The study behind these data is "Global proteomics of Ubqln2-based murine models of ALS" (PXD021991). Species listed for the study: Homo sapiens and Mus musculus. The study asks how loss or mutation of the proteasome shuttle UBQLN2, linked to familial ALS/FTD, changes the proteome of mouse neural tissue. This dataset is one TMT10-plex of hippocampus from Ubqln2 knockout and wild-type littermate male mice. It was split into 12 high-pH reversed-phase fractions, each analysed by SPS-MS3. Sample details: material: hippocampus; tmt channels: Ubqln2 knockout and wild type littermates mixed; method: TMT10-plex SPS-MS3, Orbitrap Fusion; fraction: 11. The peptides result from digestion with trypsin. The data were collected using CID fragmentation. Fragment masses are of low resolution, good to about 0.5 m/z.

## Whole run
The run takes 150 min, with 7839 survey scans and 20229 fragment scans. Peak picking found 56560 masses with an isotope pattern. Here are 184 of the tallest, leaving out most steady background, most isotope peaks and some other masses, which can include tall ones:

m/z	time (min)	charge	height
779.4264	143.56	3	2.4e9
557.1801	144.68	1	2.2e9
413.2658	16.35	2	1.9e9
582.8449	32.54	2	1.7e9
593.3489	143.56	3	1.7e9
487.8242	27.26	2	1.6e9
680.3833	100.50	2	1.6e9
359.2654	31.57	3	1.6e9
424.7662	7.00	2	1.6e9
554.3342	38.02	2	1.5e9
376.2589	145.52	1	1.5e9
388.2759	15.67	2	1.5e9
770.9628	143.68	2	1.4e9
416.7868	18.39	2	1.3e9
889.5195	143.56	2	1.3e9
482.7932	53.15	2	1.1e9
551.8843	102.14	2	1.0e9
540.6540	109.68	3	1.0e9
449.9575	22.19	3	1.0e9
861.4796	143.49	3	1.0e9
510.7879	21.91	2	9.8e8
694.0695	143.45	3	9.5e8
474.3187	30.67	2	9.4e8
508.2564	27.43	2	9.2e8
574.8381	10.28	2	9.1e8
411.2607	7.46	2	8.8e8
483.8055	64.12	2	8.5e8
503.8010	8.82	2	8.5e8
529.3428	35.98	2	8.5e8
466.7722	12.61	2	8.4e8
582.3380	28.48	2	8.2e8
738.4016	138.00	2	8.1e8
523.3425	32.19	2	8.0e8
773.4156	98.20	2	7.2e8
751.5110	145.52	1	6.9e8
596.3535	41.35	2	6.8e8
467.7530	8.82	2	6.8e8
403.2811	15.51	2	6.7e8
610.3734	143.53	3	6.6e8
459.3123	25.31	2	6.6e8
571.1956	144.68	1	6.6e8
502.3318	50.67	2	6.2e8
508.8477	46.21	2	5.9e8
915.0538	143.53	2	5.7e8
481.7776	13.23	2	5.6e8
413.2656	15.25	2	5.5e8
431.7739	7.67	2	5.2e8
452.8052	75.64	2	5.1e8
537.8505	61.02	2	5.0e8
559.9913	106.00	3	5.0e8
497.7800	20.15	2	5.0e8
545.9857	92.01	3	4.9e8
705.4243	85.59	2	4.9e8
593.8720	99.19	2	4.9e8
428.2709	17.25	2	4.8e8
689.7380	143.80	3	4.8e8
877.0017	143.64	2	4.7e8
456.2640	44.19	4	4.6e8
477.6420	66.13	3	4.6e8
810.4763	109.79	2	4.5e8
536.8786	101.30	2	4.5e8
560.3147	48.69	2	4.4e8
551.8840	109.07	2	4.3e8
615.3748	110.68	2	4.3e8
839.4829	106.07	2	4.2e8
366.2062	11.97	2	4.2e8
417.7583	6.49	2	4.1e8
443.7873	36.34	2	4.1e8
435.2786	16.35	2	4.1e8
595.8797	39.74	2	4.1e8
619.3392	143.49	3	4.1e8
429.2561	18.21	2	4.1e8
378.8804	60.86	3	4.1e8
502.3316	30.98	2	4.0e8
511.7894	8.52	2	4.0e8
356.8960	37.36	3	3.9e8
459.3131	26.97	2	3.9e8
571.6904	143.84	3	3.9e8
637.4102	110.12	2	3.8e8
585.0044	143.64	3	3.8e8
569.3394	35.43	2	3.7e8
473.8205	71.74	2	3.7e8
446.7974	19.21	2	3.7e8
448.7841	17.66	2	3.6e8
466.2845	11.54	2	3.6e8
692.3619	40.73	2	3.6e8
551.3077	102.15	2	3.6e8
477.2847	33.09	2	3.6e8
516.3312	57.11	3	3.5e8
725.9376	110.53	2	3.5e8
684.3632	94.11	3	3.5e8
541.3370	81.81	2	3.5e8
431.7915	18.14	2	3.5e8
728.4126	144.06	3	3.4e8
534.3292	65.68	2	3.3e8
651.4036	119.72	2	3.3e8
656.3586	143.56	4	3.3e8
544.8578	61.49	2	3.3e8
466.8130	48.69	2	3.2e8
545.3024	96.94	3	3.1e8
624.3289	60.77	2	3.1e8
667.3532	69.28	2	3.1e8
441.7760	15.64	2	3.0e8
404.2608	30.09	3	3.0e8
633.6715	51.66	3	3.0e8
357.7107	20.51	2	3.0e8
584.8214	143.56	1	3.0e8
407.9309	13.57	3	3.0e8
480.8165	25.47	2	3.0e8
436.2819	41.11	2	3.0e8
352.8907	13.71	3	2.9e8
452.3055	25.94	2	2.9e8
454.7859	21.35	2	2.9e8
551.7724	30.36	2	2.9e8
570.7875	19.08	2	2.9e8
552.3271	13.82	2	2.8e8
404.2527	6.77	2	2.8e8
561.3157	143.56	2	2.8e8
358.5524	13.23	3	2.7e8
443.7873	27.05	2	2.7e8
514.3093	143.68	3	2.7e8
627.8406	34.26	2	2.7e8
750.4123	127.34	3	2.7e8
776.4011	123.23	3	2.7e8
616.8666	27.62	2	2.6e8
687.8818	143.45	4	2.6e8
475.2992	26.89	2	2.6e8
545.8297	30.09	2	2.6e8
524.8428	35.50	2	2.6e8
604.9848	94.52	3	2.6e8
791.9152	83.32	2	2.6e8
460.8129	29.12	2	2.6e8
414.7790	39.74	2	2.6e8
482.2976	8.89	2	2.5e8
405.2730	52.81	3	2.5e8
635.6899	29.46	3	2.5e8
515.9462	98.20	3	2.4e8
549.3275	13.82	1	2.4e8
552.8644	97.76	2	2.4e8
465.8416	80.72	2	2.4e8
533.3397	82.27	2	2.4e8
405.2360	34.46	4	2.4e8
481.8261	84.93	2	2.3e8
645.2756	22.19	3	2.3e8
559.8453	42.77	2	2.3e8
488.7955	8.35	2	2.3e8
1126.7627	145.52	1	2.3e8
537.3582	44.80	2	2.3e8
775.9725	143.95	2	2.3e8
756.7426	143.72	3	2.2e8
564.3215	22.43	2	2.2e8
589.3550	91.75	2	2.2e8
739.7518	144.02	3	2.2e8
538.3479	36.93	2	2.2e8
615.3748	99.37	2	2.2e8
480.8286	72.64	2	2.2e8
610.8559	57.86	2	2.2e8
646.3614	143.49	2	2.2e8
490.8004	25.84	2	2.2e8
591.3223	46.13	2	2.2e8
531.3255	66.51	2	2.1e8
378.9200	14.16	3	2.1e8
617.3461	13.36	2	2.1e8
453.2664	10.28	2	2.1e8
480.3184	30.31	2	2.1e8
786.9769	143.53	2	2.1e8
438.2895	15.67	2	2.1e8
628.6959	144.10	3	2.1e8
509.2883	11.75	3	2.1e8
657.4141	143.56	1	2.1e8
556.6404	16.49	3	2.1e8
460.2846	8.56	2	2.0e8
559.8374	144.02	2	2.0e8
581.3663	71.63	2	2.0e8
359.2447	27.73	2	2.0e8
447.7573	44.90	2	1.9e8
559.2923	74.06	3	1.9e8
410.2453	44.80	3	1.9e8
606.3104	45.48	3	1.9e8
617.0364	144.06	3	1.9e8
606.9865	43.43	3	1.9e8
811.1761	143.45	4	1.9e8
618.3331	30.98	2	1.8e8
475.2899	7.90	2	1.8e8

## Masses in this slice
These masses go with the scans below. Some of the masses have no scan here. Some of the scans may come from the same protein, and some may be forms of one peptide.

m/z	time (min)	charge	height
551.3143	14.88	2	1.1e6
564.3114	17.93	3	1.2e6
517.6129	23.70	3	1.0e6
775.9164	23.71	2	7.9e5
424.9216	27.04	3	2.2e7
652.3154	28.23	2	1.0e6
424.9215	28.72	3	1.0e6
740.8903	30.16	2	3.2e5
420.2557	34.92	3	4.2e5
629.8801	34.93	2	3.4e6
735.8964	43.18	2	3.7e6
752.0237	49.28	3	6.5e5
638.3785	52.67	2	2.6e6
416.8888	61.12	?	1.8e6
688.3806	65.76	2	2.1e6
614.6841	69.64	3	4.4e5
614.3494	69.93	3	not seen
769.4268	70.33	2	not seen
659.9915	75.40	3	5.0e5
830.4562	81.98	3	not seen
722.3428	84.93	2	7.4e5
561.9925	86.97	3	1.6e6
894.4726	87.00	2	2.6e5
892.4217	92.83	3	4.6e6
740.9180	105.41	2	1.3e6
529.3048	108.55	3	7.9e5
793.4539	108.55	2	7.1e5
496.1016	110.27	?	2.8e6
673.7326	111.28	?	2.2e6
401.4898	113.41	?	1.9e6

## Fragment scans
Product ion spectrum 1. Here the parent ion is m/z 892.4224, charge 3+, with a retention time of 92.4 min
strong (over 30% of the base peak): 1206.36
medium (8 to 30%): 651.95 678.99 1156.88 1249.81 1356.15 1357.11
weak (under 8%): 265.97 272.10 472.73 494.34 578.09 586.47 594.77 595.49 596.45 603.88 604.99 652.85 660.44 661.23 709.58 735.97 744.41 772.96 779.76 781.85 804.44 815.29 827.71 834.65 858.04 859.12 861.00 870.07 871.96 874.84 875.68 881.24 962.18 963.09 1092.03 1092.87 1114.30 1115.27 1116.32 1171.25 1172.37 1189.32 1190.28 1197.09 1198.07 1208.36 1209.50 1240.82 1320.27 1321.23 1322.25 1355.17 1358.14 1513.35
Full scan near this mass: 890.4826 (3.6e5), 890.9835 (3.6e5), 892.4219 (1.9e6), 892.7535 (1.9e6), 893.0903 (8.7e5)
Marked peaks:
mz,ion
1355.17,y13
1320.27,b11
1114.30,y10
265.97,y2
Possible sequences: {"[TMT6plex]-TLSQSSESGTLPSGPPGHTMEVSC[Carbamidomethyl]": 0.90}
Source protein: Protein NDRG2 (Ndrg2, Q9QYG0)

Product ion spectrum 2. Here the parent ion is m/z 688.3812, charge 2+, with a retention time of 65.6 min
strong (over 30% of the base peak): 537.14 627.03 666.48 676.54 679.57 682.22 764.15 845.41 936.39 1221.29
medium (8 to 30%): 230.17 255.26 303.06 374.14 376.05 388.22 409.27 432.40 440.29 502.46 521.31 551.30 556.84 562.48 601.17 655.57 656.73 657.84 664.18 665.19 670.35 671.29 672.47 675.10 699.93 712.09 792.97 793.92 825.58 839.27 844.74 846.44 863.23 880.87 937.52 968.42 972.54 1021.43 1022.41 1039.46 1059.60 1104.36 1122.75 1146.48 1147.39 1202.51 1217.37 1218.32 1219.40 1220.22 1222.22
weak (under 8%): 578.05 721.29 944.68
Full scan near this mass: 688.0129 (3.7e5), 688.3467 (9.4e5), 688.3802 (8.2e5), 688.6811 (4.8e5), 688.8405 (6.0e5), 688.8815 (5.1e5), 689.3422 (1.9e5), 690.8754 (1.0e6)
Marked peaks:
mz,ion
679.57,precursor-H2O++
936.39,b7
440.29,y4
1059.60,y10
551.30,b3
664.18,b4
825.58,y8
1104.36,b9
972.54,y9
937.52,b7 M+1
376.05,a2
721.29,b5
Possible sequences: {"[TMT6plex]-SSFLGTNPAPR": 0.99}
Source protein: Decreased expression in renal and prostate cancer protein (Derpc, P0CG14)

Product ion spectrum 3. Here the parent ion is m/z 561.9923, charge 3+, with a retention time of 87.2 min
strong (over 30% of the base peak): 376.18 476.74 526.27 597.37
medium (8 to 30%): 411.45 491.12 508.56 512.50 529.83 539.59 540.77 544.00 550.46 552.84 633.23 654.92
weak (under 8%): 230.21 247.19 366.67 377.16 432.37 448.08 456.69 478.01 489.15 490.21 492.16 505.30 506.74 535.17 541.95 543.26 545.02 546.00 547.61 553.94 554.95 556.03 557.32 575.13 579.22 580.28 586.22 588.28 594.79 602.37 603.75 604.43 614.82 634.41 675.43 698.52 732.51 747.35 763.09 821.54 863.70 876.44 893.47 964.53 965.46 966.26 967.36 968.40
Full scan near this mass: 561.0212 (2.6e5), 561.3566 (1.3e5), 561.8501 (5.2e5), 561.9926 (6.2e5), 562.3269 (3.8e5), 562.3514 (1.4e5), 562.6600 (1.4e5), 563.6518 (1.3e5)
Marked peaks:
mz,ion
526.27,b7++
597.37,b9++
476.74,b6++
376.18,y1
633.23,y4
491.12,y2
654.92,b10++
552.84,b8-H2O++
411.45,b5++
634.41,y4 M+1
377.16,y1 M+1
492.16,y2 M+1
366.67,y5++
Possible sequences: {"[TMT6plex]-HLNVQMVAADK[TMT6plex]": 0.99}
Source protein: Voltage-dependent L-type calcium channel subunit beta-2 (Cacnb2, Q8CC27)

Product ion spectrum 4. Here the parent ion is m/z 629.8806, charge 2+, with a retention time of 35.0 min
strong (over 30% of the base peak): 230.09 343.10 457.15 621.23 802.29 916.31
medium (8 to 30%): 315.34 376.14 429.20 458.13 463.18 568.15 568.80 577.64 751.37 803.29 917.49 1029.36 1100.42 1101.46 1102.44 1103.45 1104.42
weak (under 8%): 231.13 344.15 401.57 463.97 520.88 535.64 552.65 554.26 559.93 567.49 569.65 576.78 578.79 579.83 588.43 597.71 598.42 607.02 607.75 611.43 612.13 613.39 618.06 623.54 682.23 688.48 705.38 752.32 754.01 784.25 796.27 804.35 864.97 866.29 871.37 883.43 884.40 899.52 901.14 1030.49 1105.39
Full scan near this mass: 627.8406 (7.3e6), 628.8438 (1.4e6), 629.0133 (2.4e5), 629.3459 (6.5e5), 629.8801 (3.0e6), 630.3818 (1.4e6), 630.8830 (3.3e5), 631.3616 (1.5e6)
Marked peaks:
mz,ion
802.29,y5
621.23,precursor-H2O++
457.15,b2
916.31,y6
343.10,b1
803.29,y5 M+1
458.13,b2 M+1
917.49,y6 M+1
429.20,a2
376.14,y1
463.18,y2
682.23,b4
883.43,b6
705.38,y4
796.27,b5
554.26,b3
784.25,y5-H2O
401.57,y5++
884.40,b6 M+1
866.29,b6-NH3
Possible sequences: {"[TMT6plex]-LNPQNSK[TMT6plex]": 0.99}
Source protein: Mitochondrial intermediate peptidase (Mipep, A6H611)

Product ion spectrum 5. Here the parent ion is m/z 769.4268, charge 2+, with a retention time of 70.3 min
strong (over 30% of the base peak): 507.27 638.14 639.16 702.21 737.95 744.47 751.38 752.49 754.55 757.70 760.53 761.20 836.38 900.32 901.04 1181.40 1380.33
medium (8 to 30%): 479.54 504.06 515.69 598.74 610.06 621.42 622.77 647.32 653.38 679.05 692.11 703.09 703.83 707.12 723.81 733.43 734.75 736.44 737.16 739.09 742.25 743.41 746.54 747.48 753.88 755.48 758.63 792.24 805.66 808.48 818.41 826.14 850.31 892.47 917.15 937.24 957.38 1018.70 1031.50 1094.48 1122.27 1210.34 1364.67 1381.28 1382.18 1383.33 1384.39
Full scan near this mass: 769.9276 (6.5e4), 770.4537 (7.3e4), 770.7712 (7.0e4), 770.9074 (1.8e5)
Marked peaks:
mz,ion
900.32,y7
638.14,b4
702.21,y5
507.27,b3
836.38,b6
761.20,precursor-NH3++
760.53,precursor-H2O++
610.06,a4
1031.50,y8
504.06,y3
703.09,y5 M+1
Possible sequences: {"[TMT6plex]-GGYMPTPTGAK[TMT6plex]": 0.90}
Source protein: Semaphorin-6D (Sema6d, Q76KF0)

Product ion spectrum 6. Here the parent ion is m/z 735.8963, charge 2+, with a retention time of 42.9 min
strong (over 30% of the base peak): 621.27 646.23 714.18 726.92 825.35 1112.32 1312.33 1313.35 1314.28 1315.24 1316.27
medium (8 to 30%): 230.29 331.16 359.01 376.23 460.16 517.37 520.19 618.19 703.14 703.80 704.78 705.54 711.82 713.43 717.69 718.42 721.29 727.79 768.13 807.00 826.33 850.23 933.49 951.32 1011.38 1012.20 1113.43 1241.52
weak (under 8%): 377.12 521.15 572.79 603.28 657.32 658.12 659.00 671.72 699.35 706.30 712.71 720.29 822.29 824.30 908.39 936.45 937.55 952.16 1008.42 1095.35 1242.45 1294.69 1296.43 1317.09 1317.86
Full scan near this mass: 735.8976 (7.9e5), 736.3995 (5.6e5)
Marked peaks:
mz,ion
726.92,precursor-H2O++
825.35,y6
646.23,b4
1112.32,y9
621.27,y4
520.19,y3
359.01,b1
850.23,b6
1011.38,y8
703.14,b5
1113.43,y9 M+1
826.33,y6 M+1
618.19,a4
951.32,b7
376.23,y1
460.16,b2
331.16,a1
1012.20,y8 M+1
1008.42,b8
952.16,b7 M+1
936.45,y7-H2O
1095.35,b9
603.28,y4-H2O
822.29,a6
521.15,y3 M+1
Possible sequences: {"[TMT6plex]-ETGEGFTGSK[TMT6plex]": 0.99}
Source protein: NHS-like protein 2 (Nhsl2, B1AXH1)

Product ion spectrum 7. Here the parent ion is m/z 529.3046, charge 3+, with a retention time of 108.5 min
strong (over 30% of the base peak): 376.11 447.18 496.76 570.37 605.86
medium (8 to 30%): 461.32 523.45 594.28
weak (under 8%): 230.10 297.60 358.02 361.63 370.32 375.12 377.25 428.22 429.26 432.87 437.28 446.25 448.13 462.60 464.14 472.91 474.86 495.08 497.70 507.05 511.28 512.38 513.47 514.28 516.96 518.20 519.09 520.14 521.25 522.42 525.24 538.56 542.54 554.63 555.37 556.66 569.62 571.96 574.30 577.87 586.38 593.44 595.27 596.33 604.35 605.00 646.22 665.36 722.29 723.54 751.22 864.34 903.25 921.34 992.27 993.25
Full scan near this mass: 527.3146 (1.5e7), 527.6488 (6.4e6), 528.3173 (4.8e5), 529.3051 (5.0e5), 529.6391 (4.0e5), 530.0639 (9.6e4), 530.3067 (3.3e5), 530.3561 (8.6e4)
Marked peaks:
mz,ion
605.86,b9++
570.37,b8++
496.76,b7++
376.11,y1
447.18,y2
594.28,y3
523.45,precursor-H2O+++
461.32,b6++
992.27,b7
297.60,y3++
595.27,y3 M+1
448.13,y2 M+1
993.25,b7 M+1
377.25,y1 M+1
722.29,y5
921.34,b6
Possible sequences: {"[TMT6plex]-YTQELGAFAK[TMT6plex]": 0.99}
Source protein: Chloride channel protein 2 (Clcn2, Q9R0A1)

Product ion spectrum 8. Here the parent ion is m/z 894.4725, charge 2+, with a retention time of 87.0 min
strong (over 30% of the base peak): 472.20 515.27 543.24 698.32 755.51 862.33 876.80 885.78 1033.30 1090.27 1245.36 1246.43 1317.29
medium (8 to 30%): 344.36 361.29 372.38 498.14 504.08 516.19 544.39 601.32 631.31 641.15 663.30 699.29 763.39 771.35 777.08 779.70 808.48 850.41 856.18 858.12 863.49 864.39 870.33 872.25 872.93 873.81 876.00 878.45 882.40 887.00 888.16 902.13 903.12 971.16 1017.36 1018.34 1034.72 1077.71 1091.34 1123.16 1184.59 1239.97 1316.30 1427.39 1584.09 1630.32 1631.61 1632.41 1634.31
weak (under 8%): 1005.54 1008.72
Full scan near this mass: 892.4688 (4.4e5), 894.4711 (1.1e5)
Marked peaks:
mz,ion
1245.36,y9
755.51,y5
698.32,y4
472.20,b2
1246.43,y9 M+1
885.78,precursor-H2O++
1090.27,b8
543.24,b3
515.27,a3
1033.30,b7
771.35,b5
601.32,y3
544.39,b3 M+1
1091.34,b8 M+1
1017.36,y7
344.36,b1
699.29,y4 M+1
1018.34,y7 M+1
504.08,y2
1005.54,a7
Possible sequences: {"[TMT6plex]-NQAPMMMGPPQK[TMT6plex]": 0.99}
Source protein: Diacylglycerol kinase gamma (Dgkg, Q91WG7)

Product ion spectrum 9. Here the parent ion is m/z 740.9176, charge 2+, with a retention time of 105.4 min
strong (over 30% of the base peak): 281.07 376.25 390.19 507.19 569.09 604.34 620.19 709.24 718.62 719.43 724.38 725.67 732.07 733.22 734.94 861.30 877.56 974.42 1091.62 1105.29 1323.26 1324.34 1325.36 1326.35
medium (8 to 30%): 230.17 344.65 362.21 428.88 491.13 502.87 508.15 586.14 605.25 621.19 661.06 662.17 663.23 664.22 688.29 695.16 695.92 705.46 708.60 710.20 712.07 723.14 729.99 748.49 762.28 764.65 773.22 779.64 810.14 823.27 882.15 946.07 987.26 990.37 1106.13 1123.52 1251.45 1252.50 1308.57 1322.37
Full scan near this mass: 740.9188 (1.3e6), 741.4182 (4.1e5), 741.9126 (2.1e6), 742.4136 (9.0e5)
Marked peaks:
mz,ion
507.19,y2
732.07,precursor-H2O++
861.30,b5
877.56,y5
974.42,b6
1091.62,y7
376.25,y1
620.19,y3
390.19,b1
1105.29,b7
604.34,b3
748.49,y4
491.13,b2
1106.13,b7 M+1
362.21,a1
990.37,y6
586.14,b3-H2O
621.19,y3 M+1
508.15,y2 M+1
605.25,b3 M+1
Possible sequences: {"[TMT6plex]-C[Carbamidomethyl]TLEQIMK[TMT6plex]": 0.99}
Source protein: MAP/microtubule affinity-regulating kinase 4 (Mark4, Q8CIP4)

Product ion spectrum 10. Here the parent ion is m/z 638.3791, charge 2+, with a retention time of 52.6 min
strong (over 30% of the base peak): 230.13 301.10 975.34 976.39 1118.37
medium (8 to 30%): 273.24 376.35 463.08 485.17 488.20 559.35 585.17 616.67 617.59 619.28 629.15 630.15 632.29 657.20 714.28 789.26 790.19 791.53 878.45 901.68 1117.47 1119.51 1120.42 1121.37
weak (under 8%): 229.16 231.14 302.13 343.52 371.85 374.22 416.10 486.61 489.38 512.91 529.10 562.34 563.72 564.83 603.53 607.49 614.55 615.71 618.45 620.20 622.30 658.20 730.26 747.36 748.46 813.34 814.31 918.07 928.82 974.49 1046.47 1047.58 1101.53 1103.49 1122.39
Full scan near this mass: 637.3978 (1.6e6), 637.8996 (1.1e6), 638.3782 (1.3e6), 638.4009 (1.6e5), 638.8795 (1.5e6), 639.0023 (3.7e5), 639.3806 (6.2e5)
Marked peaks:
mz,ion
975.34,y7
976.39,y7 M+1
301.10,b1
619.28,y4
463.08,y2
273.24,a1
376.35,y1
488.20,y7++
657.20,b4
714.28,b5
878.45,y6
620.20,y4 M+1
813.34,b6
747.36,y5
730.26,y5-NH3
529.10,b3
814.31,b6 M+1
374.22,y5++
658.20,b4 M+1
562.34,y3
Possible sequences: {"[TMT6plex]-APMQGVSK[TMT6plex]": 0.99}
Source protein: Cilia- and flagella-associated protein 418 (Cfap418, Q3UJP5)

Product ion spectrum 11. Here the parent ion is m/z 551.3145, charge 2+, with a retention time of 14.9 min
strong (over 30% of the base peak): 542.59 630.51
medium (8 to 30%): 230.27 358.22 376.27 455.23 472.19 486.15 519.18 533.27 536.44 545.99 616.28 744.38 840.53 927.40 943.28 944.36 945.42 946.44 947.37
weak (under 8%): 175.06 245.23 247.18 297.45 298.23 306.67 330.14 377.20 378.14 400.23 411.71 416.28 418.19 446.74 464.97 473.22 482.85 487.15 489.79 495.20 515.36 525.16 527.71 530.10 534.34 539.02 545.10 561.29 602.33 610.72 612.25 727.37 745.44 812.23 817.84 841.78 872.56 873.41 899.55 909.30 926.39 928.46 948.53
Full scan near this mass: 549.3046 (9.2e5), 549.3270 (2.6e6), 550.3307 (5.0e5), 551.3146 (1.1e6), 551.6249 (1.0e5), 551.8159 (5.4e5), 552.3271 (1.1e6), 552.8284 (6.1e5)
Marked peaks:
mz,ion
542.59,precursor-H2O++
630.51,b4
744.38,y7
840.53,b6
358.22,b1
927.40,b7
455.23,y4-NH3
486.15,b2
616.28,y6
472.19,y4
175.06,y1
612.25,b4-H2O
928.46,b7 M+1
330.14,a1
727.37,b5
745.44,y7 M+1
487.15,b2 M+1
473.22,y4 M+1
525.16,b3-H2O
602.33,a4
515.36,a3
Possible sequences: {"[TMT6plex]-QQGSPLSR": 0.95}
Source protein: ARF GTPase-activating protein GIT2 (Git2, Q9JLQ2)

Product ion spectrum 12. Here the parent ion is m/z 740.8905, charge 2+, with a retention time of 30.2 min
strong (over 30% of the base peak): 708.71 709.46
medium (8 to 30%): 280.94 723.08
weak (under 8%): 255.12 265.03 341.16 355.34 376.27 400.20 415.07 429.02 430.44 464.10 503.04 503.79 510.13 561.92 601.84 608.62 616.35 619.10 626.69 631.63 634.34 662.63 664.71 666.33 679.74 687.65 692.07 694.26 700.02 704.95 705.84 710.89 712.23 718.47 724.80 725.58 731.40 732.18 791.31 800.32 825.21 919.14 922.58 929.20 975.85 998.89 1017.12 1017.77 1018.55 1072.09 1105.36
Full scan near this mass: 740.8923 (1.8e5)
Marked peaks: none
Possible sequences: no reliable match

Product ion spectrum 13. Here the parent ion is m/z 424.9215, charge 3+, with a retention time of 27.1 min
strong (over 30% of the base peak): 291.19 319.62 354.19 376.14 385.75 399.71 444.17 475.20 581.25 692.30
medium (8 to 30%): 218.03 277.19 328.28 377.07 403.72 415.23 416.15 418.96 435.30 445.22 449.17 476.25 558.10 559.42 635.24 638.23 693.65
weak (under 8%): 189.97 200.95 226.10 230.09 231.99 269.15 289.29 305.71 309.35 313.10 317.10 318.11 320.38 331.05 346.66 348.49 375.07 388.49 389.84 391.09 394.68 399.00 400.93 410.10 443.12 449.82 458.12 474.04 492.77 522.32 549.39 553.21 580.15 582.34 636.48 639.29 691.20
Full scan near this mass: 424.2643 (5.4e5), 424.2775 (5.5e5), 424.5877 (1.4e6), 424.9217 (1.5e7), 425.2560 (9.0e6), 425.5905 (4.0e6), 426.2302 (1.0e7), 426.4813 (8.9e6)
Marked peaks:
mz,ion
376.14,y1
475.20,y2
399.71,b5++
444.17,b2
291.19,b3++
692.30,y4
581.25,b3
319.62,b4++
635.24,y3
418.96,precursor-H2O+++
377.07,y1 M+1
415.23,y5++
476.25,y2 M+1
277.19,y5+++
445.22,b2 M+1
449.17,b6++
638.23,b4
582.34,b3 M+1
346.66,y4++
553.21,a3
331.05,b1
639.29,b4 M+1
Possible sequences: {"[TMT6plex]-TIHGC[Carbamidomethyl]VK[TMT6plex]": 0.99}
Source protein: Diacylglycerol kinase gamma (Dgkg, Q91WG7)

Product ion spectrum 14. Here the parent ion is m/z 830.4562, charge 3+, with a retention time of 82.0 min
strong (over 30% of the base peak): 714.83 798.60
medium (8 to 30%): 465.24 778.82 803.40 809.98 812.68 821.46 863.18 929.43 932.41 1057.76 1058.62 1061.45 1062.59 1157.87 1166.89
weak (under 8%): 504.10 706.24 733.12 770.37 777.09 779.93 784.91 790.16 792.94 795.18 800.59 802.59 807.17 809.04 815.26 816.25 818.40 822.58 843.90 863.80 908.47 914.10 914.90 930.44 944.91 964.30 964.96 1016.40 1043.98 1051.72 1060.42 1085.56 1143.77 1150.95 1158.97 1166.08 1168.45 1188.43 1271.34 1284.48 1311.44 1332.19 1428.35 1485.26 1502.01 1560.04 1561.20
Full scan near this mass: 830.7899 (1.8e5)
Marked peaks:
mz,ion
714.83,y8++
465.24,y4++
1061.45,b8
929.43,y4
803.40,b6
932.41,b7
1062.59,b8 M+1
1058.62,y5
1057.76,b15++
1051.72,y14++
930.44,y4 M+1
908.47,y11++
843.90,y10++
Possible sequences: {"[TMT6plex]-SASQAEEEPC[Carbamidomethyl]LEPVK[TMT6plex]K[TMT6plex]": 0.99}
Source protein: Voltage-dependent L-type calcium channel subunit beta-2 (Cacnb2, Q8CC27)

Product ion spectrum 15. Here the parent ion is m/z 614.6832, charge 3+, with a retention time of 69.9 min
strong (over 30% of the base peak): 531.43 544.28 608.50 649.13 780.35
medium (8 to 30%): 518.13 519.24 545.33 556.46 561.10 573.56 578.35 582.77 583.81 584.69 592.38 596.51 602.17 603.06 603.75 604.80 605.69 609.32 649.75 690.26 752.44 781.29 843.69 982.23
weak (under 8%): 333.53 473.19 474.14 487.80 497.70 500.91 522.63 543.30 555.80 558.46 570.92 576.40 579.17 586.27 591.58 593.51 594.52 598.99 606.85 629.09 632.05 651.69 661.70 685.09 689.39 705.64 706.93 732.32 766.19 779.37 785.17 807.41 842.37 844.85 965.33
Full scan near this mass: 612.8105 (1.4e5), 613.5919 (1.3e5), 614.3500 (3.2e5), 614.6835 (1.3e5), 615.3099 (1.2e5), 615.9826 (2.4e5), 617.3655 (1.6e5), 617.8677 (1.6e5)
Marked peaks: none
Possible sequences: not identified

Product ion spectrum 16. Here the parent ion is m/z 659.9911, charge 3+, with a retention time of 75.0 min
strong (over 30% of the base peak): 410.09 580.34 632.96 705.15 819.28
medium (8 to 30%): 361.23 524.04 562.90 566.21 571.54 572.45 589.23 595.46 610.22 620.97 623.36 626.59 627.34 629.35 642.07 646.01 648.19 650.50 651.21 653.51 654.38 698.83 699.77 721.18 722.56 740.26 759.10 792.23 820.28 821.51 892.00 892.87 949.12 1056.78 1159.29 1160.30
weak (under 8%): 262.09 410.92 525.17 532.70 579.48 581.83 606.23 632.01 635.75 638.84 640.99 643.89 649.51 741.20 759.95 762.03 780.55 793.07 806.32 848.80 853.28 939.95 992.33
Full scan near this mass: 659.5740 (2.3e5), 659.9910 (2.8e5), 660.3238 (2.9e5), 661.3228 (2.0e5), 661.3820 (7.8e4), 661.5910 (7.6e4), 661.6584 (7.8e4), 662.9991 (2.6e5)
Marked peaks:
mz,ion
580.34,b9++
819.28,y7
410.09,y7++ or b6++
820.28,y7 M+1
524.04,y9++ or b8++
721.18,b12++ or b5
Possible sequences: {"[TMT6plex]-DSTSTPNNLPPSMMTR": 0.90}
Source protein: MAP/microtubule affinity-regulating kinase 4 (Mark4, Q8CIP4)

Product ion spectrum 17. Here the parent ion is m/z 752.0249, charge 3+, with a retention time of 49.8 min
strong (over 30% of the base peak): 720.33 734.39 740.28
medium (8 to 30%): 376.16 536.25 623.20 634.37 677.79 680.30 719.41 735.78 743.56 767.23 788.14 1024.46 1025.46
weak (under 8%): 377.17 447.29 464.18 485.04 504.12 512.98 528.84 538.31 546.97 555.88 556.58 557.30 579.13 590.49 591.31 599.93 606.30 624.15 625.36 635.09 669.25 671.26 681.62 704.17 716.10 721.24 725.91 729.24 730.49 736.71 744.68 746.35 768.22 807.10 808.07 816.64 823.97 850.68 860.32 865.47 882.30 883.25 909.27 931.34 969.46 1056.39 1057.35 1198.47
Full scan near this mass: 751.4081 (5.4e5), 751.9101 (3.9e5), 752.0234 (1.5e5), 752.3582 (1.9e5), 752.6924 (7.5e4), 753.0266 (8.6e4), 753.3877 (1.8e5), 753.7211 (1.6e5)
Marked peaks:
mz,ion
788.14,b14++
677.79,b12-H2O++
767.23,y5
376.16,y1
536.25,y2
623.20,y3
1024.46,b8
680.30,y4
634.37,b11-H2O++
735.78,b13-H2O++ or b13-NH3++
1198.47,b10
969.46,y7
579.13,b3
882.30,y6
1056.39,y8
768.22,y5 M+1
Possible sequences: {"[TMT6plex]-DAYGTSSLSSSSN[Deamidated]SGSC[Carbamidomethyl]K[TMT6plex]": 0.95}
Source protein: Syntaphilin (Snph, Q80U23)

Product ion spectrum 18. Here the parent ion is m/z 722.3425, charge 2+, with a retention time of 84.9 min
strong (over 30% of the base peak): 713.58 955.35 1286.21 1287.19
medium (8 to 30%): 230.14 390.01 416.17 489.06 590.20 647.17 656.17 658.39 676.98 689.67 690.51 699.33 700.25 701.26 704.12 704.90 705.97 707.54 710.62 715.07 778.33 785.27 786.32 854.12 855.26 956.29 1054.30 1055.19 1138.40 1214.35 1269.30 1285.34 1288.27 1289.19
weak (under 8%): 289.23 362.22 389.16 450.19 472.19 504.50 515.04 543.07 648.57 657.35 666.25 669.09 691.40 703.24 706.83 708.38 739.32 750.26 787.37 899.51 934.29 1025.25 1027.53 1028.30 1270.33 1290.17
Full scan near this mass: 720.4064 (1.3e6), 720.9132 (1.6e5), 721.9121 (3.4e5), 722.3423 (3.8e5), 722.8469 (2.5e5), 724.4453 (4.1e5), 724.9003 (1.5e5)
Marked peaks:
mz,ion
713.58,precursor-H2O++
955.35,y8
1054.30,y9
390.01,b1
1269.30,b9
647.17,b4
489.06,b2
956.29,y8 M+1
854.12,y7
590.20,b3
1055.19,y9 M+1
778.33,b5
1138.40,b8
855.26,y7 M+1
1025.25,b7
666.25,y5
1270.33,b9 M+1
750.26,a5
Possible sequences: {"[TMT6plex]-C[Carbamidomethyl]VTGMSC[Carbamidomethyl]LMR": 0.99}
Source protein: Ceramide glucosyltransferase (Ugcg, O88693)

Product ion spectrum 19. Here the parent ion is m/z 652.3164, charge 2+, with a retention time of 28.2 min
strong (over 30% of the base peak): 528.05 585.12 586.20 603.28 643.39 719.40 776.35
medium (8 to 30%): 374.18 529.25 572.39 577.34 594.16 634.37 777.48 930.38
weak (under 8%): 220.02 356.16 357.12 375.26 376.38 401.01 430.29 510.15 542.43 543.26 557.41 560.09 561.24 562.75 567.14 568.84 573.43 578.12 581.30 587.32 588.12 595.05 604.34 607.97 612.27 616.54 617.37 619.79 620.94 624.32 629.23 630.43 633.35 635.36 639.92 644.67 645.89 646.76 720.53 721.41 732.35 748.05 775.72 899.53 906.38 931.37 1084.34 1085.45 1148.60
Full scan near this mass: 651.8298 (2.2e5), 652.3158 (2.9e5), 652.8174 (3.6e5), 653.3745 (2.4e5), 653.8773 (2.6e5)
Marked peaks: none
Possible sequences: no confident match

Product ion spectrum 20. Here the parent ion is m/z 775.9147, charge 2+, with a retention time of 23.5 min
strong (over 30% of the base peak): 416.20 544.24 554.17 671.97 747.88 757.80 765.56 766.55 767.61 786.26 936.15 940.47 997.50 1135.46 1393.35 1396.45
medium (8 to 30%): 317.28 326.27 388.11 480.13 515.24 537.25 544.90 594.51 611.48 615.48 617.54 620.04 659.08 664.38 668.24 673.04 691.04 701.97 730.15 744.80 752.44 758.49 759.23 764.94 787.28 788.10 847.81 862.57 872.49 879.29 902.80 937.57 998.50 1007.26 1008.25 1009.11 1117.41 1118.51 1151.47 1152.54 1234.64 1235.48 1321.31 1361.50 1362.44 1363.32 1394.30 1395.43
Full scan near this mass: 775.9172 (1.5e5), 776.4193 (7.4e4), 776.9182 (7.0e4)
Marked peaks:
mz,ion
786.26,b6
766.55,precursor-H2O++
1135.46,y13
765.56,y9
936.15,y11
416.20,b2
544.24,b3
997.50,b9
554.17,y6
940.47,b8
1007.26,y12
317.28,b1
1362.44,b14
615.48,b4
998.50,b9 M+1
1151.47,b11
537.25,y6-NH3
1008.25,y12 M+1
787.28,b6 M+1
1363.32,b14 M+1
388.11,a2
1118.51,y13-NH3
1152.54,b11 M+1
758.49,a6
879.29,y10
1234.64,y14
668.24,y8
611.48,y7
Possible sequences: {"[TMT6plex]-SVQAGNPGGPGPGGR[Methyl]": 0.85}
Source protein: Far upstream element-binding protein 1 (Fubp1, Q91WJ8)

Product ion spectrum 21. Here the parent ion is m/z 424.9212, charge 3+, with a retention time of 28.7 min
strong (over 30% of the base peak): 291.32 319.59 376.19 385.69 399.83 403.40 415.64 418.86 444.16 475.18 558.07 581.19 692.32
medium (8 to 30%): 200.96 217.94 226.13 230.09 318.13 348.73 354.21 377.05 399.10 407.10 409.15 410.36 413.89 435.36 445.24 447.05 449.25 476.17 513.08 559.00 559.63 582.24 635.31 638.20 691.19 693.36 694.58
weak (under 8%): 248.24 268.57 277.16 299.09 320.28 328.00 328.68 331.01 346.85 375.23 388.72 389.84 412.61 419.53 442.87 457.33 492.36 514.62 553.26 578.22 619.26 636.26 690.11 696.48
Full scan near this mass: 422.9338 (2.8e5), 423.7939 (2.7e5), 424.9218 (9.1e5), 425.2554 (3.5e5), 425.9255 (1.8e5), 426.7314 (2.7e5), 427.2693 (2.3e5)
The same precursor as scan 13, but 2 min later. Shared peaks include that scan's b5++, b6++, y1, y2, y3, y4, y4++ and y5++.
Marked peaks:
mz,ion
475.18,y2
376.19,y1
399.83,b5++
444.16,b2
415.64,y5++
291.32,b3++
692.32,y4
581.19,b3
319.59,b4++
418.86,precursor-H2O+++
449.25,b6++
693.36,y4 M+1
635.31,y3
377.05,y1 M+1
476.17,y2 M+1
582.24,b3 M+1
318.13,y3++
445.24,b2 M+1
638.20,b4
346.85,y4++
636.26,y3 M+1
553.26,a3
Possible sequences: {"[TMT6plex]-TIHGC[Carbamidomethyl]VK[TMT6plex]": 0.99}
Source protein: Diacylglycerol kinase gamma (Dgkg, Q91WG7)

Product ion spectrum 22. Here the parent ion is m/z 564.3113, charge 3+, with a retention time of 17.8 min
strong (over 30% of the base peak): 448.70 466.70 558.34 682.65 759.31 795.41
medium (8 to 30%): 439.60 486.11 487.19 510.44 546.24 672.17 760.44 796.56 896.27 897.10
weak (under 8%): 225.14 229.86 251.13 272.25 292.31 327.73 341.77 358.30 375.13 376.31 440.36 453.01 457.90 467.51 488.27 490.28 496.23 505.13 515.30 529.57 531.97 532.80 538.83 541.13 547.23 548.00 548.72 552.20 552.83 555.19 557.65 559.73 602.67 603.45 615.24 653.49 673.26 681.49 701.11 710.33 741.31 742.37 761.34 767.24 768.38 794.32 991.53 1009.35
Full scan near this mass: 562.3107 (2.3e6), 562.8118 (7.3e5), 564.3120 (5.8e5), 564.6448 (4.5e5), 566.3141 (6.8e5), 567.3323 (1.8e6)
Marked peaks:
mz,ion
558.34,precursor-H2O+++
759.31,y7
795.41,b5
466.70,b6++
448.70,y8++
510.44,b7++
672.17,y6
486.11,b2
896.27,y8
546.24,y10-NH3++ or y10-H2O++
760.44,y7 M+1
796.56,b5 M+1
897.10,y8 M+1
710.33,b11++
505.13,y9++
673.26,y6 M+1
1009.35,y9
358.30,b1
615.24,y5
Possible sequences: {"[TMT6plex]-QQPVIHSGQTNPR": 0.99}
Source protein: Pancreatic progenitor cell differentiation and proliferation factor (Ppdpf, Q9CR37)

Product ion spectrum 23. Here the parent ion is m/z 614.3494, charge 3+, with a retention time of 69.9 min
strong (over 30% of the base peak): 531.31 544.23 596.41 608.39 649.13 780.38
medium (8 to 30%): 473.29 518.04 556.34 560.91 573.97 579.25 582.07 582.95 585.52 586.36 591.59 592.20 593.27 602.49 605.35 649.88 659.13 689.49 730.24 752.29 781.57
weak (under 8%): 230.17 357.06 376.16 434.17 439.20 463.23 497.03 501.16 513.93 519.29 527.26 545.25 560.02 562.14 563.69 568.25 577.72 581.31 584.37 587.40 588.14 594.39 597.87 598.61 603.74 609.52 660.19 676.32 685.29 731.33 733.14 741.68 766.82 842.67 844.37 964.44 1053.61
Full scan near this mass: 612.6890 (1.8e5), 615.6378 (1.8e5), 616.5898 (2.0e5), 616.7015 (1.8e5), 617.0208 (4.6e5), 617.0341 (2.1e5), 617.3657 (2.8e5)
Marked peaks:
mz,ion
531.31,y8++
780.38,b6
544.23,y3
608.39,precursor-H2O+++
649.13,b11++
591.59,b10++
556.34,b9++
781.57,b6 M+1
730.24,y5
659.13,y4
473.29,b3
579.25,y9-NH3++ or y9-H2O++
752.29,a6
545.25,y3 M+1
527.26,y3-NH3
731.33,y5 M+1
439.20,b7++
964.44,y7
376.16,y1
660.19,y4 M+1
Possible sequences: {"[TMT6plex]-GEGPPLPPHADPAK[TMT6plex]": 0.99}
Source protein: Tight junction protein 1 (Tjp1, P39447)

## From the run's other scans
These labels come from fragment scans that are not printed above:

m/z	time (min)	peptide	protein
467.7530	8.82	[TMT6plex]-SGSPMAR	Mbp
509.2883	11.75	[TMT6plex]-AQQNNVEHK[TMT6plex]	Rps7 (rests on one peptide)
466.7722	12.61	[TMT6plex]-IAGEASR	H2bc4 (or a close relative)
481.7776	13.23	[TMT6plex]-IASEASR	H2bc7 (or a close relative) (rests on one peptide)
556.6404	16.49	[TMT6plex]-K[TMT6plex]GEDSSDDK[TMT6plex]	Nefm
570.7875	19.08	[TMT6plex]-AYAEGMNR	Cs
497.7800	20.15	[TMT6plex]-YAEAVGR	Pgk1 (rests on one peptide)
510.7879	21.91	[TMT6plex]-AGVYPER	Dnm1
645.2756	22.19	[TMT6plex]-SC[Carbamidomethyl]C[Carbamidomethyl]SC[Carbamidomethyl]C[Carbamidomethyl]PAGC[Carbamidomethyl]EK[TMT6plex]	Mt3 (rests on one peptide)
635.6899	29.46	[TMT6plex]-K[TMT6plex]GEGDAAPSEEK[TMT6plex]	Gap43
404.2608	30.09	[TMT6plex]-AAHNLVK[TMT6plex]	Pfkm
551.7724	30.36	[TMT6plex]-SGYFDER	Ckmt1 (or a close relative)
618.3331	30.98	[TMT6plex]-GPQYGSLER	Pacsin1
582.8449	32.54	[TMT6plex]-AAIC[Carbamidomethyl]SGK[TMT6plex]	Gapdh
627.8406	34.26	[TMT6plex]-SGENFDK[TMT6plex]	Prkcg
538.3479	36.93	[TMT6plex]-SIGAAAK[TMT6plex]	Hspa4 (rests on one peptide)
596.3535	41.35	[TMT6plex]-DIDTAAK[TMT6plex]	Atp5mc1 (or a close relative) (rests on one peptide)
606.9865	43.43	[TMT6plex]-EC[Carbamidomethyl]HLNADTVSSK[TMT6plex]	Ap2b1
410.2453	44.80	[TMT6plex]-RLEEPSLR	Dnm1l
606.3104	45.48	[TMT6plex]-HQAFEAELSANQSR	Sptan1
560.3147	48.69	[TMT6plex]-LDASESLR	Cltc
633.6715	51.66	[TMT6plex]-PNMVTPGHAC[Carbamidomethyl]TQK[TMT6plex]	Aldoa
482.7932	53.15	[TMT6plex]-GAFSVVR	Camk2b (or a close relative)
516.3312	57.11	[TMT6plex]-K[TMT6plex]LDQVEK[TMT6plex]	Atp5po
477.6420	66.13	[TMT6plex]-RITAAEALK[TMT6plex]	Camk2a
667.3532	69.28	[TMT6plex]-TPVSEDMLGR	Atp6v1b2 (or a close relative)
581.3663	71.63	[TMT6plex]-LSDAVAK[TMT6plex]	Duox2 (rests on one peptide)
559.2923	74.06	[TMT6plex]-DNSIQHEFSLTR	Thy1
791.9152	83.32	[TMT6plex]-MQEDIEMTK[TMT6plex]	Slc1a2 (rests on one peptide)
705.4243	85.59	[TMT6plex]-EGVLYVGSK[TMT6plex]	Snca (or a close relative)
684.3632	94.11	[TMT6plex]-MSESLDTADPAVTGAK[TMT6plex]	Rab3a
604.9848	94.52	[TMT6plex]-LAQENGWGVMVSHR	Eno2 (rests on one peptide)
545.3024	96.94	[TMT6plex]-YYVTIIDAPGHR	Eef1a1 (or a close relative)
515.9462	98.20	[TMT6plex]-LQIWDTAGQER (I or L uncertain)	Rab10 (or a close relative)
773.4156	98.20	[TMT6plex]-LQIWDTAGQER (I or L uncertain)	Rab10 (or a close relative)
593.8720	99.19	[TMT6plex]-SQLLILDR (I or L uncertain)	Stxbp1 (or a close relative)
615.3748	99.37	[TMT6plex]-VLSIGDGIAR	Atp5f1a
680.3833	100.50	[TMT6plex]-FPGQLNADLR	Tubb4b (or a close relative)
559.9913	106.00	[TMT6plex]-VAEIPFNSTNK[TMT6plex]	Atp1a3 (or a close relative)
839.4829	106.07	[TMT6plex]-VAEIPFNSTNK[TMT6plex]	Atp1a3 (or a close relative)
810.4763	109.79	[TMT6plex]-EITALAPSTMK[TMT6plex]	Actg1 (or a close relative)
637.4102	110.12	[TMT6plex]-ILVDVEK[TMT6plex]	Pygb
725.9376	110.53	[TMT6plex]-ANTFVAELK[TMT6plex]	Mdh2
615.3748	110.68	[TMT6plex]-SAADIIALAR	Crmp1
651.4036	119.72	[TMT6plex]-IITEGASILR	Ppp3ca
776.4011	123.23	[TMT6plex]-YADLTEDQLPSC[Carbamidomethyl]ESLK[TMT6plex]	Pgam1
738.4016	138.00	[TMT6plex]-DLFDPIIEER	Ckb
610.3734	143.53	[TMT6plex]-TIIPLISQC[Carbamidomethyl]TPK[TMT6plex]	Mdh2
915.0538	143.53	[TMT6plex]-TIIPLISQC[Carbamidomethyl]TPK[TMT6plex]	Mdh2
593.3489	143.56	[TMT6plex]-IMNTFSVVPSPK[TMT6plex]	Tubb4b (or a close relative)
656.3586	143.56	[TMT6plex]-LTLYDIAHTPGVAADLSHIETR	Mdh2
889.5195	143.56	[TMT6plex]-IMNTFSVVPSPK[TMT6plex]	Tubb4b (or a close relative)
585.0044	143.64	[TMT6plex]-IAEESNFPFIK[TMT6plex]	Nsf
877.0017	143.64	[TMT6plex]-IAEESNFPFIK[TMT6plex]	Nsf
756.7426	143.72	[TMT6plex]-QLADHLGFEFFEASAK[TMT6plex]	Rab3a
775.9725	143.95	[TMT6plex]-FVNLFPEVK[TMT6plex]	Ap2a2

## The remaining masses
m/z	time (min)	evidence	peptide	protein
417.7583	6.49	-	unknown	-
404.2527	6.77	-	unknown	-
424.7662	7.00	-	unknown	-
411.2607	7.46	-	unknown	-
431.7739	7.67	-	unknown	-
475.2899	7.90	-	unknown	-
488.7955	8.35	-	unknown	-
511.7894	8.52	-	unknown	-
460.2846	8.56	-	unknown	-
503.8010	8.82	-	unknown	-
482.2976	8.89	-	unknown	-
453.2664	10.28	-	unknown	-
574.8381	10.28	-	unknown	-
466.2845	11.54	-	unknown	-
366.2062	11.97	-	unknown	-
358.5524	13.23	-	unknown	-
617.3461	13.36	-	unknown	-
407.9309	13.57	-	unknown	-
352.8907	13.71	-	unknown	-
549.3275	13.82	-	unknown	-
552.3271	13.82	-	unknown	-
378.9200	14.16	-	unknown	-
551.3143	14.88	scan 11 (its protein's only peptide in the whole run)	[TMT6plex]-QQGSPLSR	Git2 (rests on one peptide)
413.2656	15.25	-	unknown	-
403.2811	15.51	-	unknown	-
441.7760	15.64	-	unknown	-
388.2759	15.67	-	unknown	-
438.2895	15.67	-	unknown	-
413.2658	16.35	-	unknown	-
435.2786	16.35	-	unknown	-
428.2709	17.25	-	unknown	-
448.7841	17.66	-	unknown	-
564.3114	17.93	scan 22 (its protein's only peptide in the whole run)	[TMT6plex]-QQPVIHSGQTNPR	Ppdpf (rests on one peptide)
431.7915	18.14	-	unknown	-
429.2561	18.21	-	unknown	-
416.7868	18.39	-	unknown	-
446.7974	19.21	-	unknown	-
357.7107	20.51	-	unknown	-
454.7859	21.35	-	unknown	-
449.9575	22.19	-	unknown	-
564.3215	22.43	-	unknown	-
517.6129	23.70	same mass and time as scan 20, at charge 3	[TMT6plex]-SVQAGNPGGPGPGGR[Methyl]	Fubp1
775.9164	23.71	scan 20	[TMT6plex]-SVQAGNPGGPGPGGR[Methyl]	Fubp1
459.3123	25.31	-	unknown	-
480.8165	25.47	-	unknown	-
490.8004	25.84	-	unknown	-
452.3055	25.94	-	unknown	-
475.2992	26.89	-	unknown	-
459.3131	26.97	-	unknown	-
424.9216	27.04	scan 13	[TMT6plex]-TIHGC[Carbamidomethyl]VK[TMT6plex]	Dgkg
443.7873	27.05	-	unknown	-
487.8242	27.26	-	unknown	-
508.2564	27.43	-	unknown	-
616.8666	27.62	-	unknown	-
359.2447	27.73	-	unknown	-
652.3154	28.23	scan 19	unknown	-
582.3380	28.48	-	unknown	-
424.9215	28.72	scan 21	[TMT6plex]-TIHGC[Carbamidomethyl]VK[TMT6plex]	Dgkg
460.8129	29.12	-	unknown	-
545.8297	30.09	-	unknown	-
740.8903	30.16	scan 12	unknown	-
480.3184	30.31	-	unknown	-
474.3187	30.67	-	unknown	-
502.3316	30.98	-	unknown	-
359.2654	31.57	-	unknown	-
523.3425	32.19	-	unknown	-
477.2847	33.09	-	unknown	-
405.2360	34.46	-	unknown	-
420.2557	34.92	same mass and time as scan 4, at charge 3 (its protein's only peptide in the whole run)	[TMT6plex]-LNPQNSK[TMT6plex]	Mipep (rests on one peptide)
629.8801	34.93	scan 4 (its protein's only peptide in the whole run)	[TMT6plex]-LNPQNSK[TMT6plex]	Mipep (rests on one peptide)
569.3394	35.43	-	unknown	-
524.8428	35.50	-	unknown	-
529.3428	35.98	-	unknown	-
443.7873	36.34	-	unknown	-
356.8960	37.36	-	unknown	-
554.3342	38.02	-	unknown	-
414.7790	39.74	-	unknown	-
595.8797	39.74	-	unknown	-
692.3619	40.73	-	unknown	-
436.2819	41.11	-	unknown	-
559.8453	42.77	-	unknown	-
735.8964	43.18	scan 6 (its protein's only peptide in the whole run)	[TMT6plex]-ETGEGFTGSK[TMT6plex]	Nhsl2 (rests on one peptide)
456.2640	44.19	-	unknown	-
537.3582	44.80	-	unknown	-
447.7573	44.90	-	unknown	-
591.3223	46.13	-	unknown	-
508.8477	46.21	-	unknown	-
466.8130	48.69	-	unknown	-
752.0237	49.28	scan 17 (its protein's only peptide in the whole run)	[TMT6plex]-DAYGTSSLSSSSN[Deamidated]SGSC[Carbamidomethyl]K[TMT6plex]	Snph (rests on one peptide)
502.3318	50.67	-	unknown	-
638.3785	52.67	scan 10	[TMT6plex]-APMQGVSK[TMT6plex]	Cfap418
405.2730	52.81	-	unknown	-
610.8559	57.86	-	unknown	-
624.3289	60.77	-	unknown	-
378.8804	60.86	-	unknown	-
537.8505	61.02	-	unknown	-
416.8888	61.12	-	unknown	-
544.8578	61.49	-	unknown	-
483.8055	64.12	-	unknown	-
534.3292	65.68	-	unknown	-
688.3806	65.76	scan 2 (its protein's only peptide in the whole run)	[TMT6plex]-SSFLGTNPAPR	Derpc (rests on one peptide)
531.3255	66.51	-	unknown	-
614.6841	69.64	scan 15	unknown	-
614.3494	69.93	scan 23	[TMT6plex]-GEGPPLPPHADPAK[TMT6plex]	Tjp1
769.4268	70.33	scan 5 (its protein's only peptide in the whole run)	[TMT6plex]-GGYMPTPTGAK[TMT6plex]	Sema6d (rests on one peptide)
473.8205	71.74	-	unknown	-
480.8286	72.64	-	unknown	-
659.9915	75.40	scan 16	[TMT6plex]-DSTSTPNNLPPSMMTR	Mark4
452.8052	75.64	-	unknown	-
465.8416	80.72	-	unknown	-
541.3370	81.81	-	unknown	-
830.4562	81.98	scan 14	[TMT6plex]-SASQAEEEPC[Carbamidomethyl]LEPVK[TMT6plex]K[TMT6plex]	Cacnb2
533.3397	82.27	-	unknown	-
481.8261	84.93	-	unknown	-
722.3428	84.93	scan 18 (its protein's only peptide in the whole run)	[TMT6plex]-C[Carbamidomethyl]VTGMSC[Carbamidomethyl]LMR	Ugcg (rests on one peptide)
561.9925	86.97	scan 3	[TMT6plex]-HLNVQMVAADK[TMT6plex]	Cacnb2
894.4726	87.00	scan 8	[TMT6plex]-NQAPMMMGPPQK[TMT6plex]	Dgkg
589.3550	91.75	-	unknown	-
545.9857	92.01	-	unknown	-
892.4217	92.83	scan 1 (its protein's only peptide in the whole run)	[TMT6plex]-TLSQSSESGTLPSGPPGHTMEVSC[Carbamidomethyl]	Ndrg2 (rests on one peptide)
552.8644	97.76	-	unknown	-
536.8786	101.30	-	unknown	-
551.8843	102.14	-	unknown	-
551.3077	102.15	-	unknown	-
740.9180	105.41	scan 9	[TMT6plex]-C[Carbamidomethyl]TLEQIMK[TMT6plex]	Mark4
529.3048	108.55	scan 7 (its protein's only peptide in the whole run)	[TMT6plex]-YTQELGAFAK[TMT6plex]	Clcn2 (rests on one peptide)
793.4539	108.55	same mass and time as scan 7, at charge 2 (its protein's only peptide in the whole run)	[TMT6plex]-YTQELGAFAK[TMT6plex]	Clcn2 (rests on one peptide)
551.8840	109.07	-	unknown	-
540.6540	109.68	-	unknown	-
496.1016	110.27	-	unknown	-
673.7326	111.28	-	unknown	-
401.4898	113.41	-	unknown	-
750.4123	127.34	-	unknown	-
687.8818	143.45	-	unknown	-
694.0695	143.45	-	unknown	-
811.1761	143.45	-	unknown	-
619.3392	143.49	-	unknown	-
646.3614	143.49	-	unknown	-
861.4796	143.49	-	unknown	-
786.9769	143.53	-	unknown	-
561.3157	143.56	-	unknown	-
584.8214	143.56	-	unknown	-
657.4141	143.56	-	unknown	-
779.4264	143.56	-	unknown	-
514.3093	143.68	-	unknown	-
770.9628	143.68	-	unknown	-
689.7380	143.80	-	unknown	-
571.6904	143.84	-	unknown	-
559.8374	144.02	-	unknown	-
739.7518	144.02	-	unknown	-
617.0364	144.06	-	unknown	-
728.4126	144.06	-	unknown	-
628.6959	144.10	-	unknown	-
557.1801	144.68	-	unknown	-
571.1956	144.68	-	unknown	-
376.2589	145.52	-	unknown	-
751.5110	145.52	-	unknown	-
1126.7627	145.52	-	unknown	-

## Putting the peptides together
- Scans 3 and 14: 2 peptides of Voltage-dependent L-type calcium channel subunit beta-2 (Cacnb2, Q8CC27). These scans cover residues 414-424 and 508-523 of its 655 residues.
- Scans 8, 13 and 21: 2 peptides of Diacylglycerol kinase gamma (Dgkg, Q91WG7). These scans cover residues 314-320 and 763-774 of its 788 residues.
- Scans 9 and 16: 2 peptides of MAP/microtubule affinity-regulating kinase 4 (Mark4, Q8CIP4). These scans cover residues 299-306 and 493-508 of its 752 residues.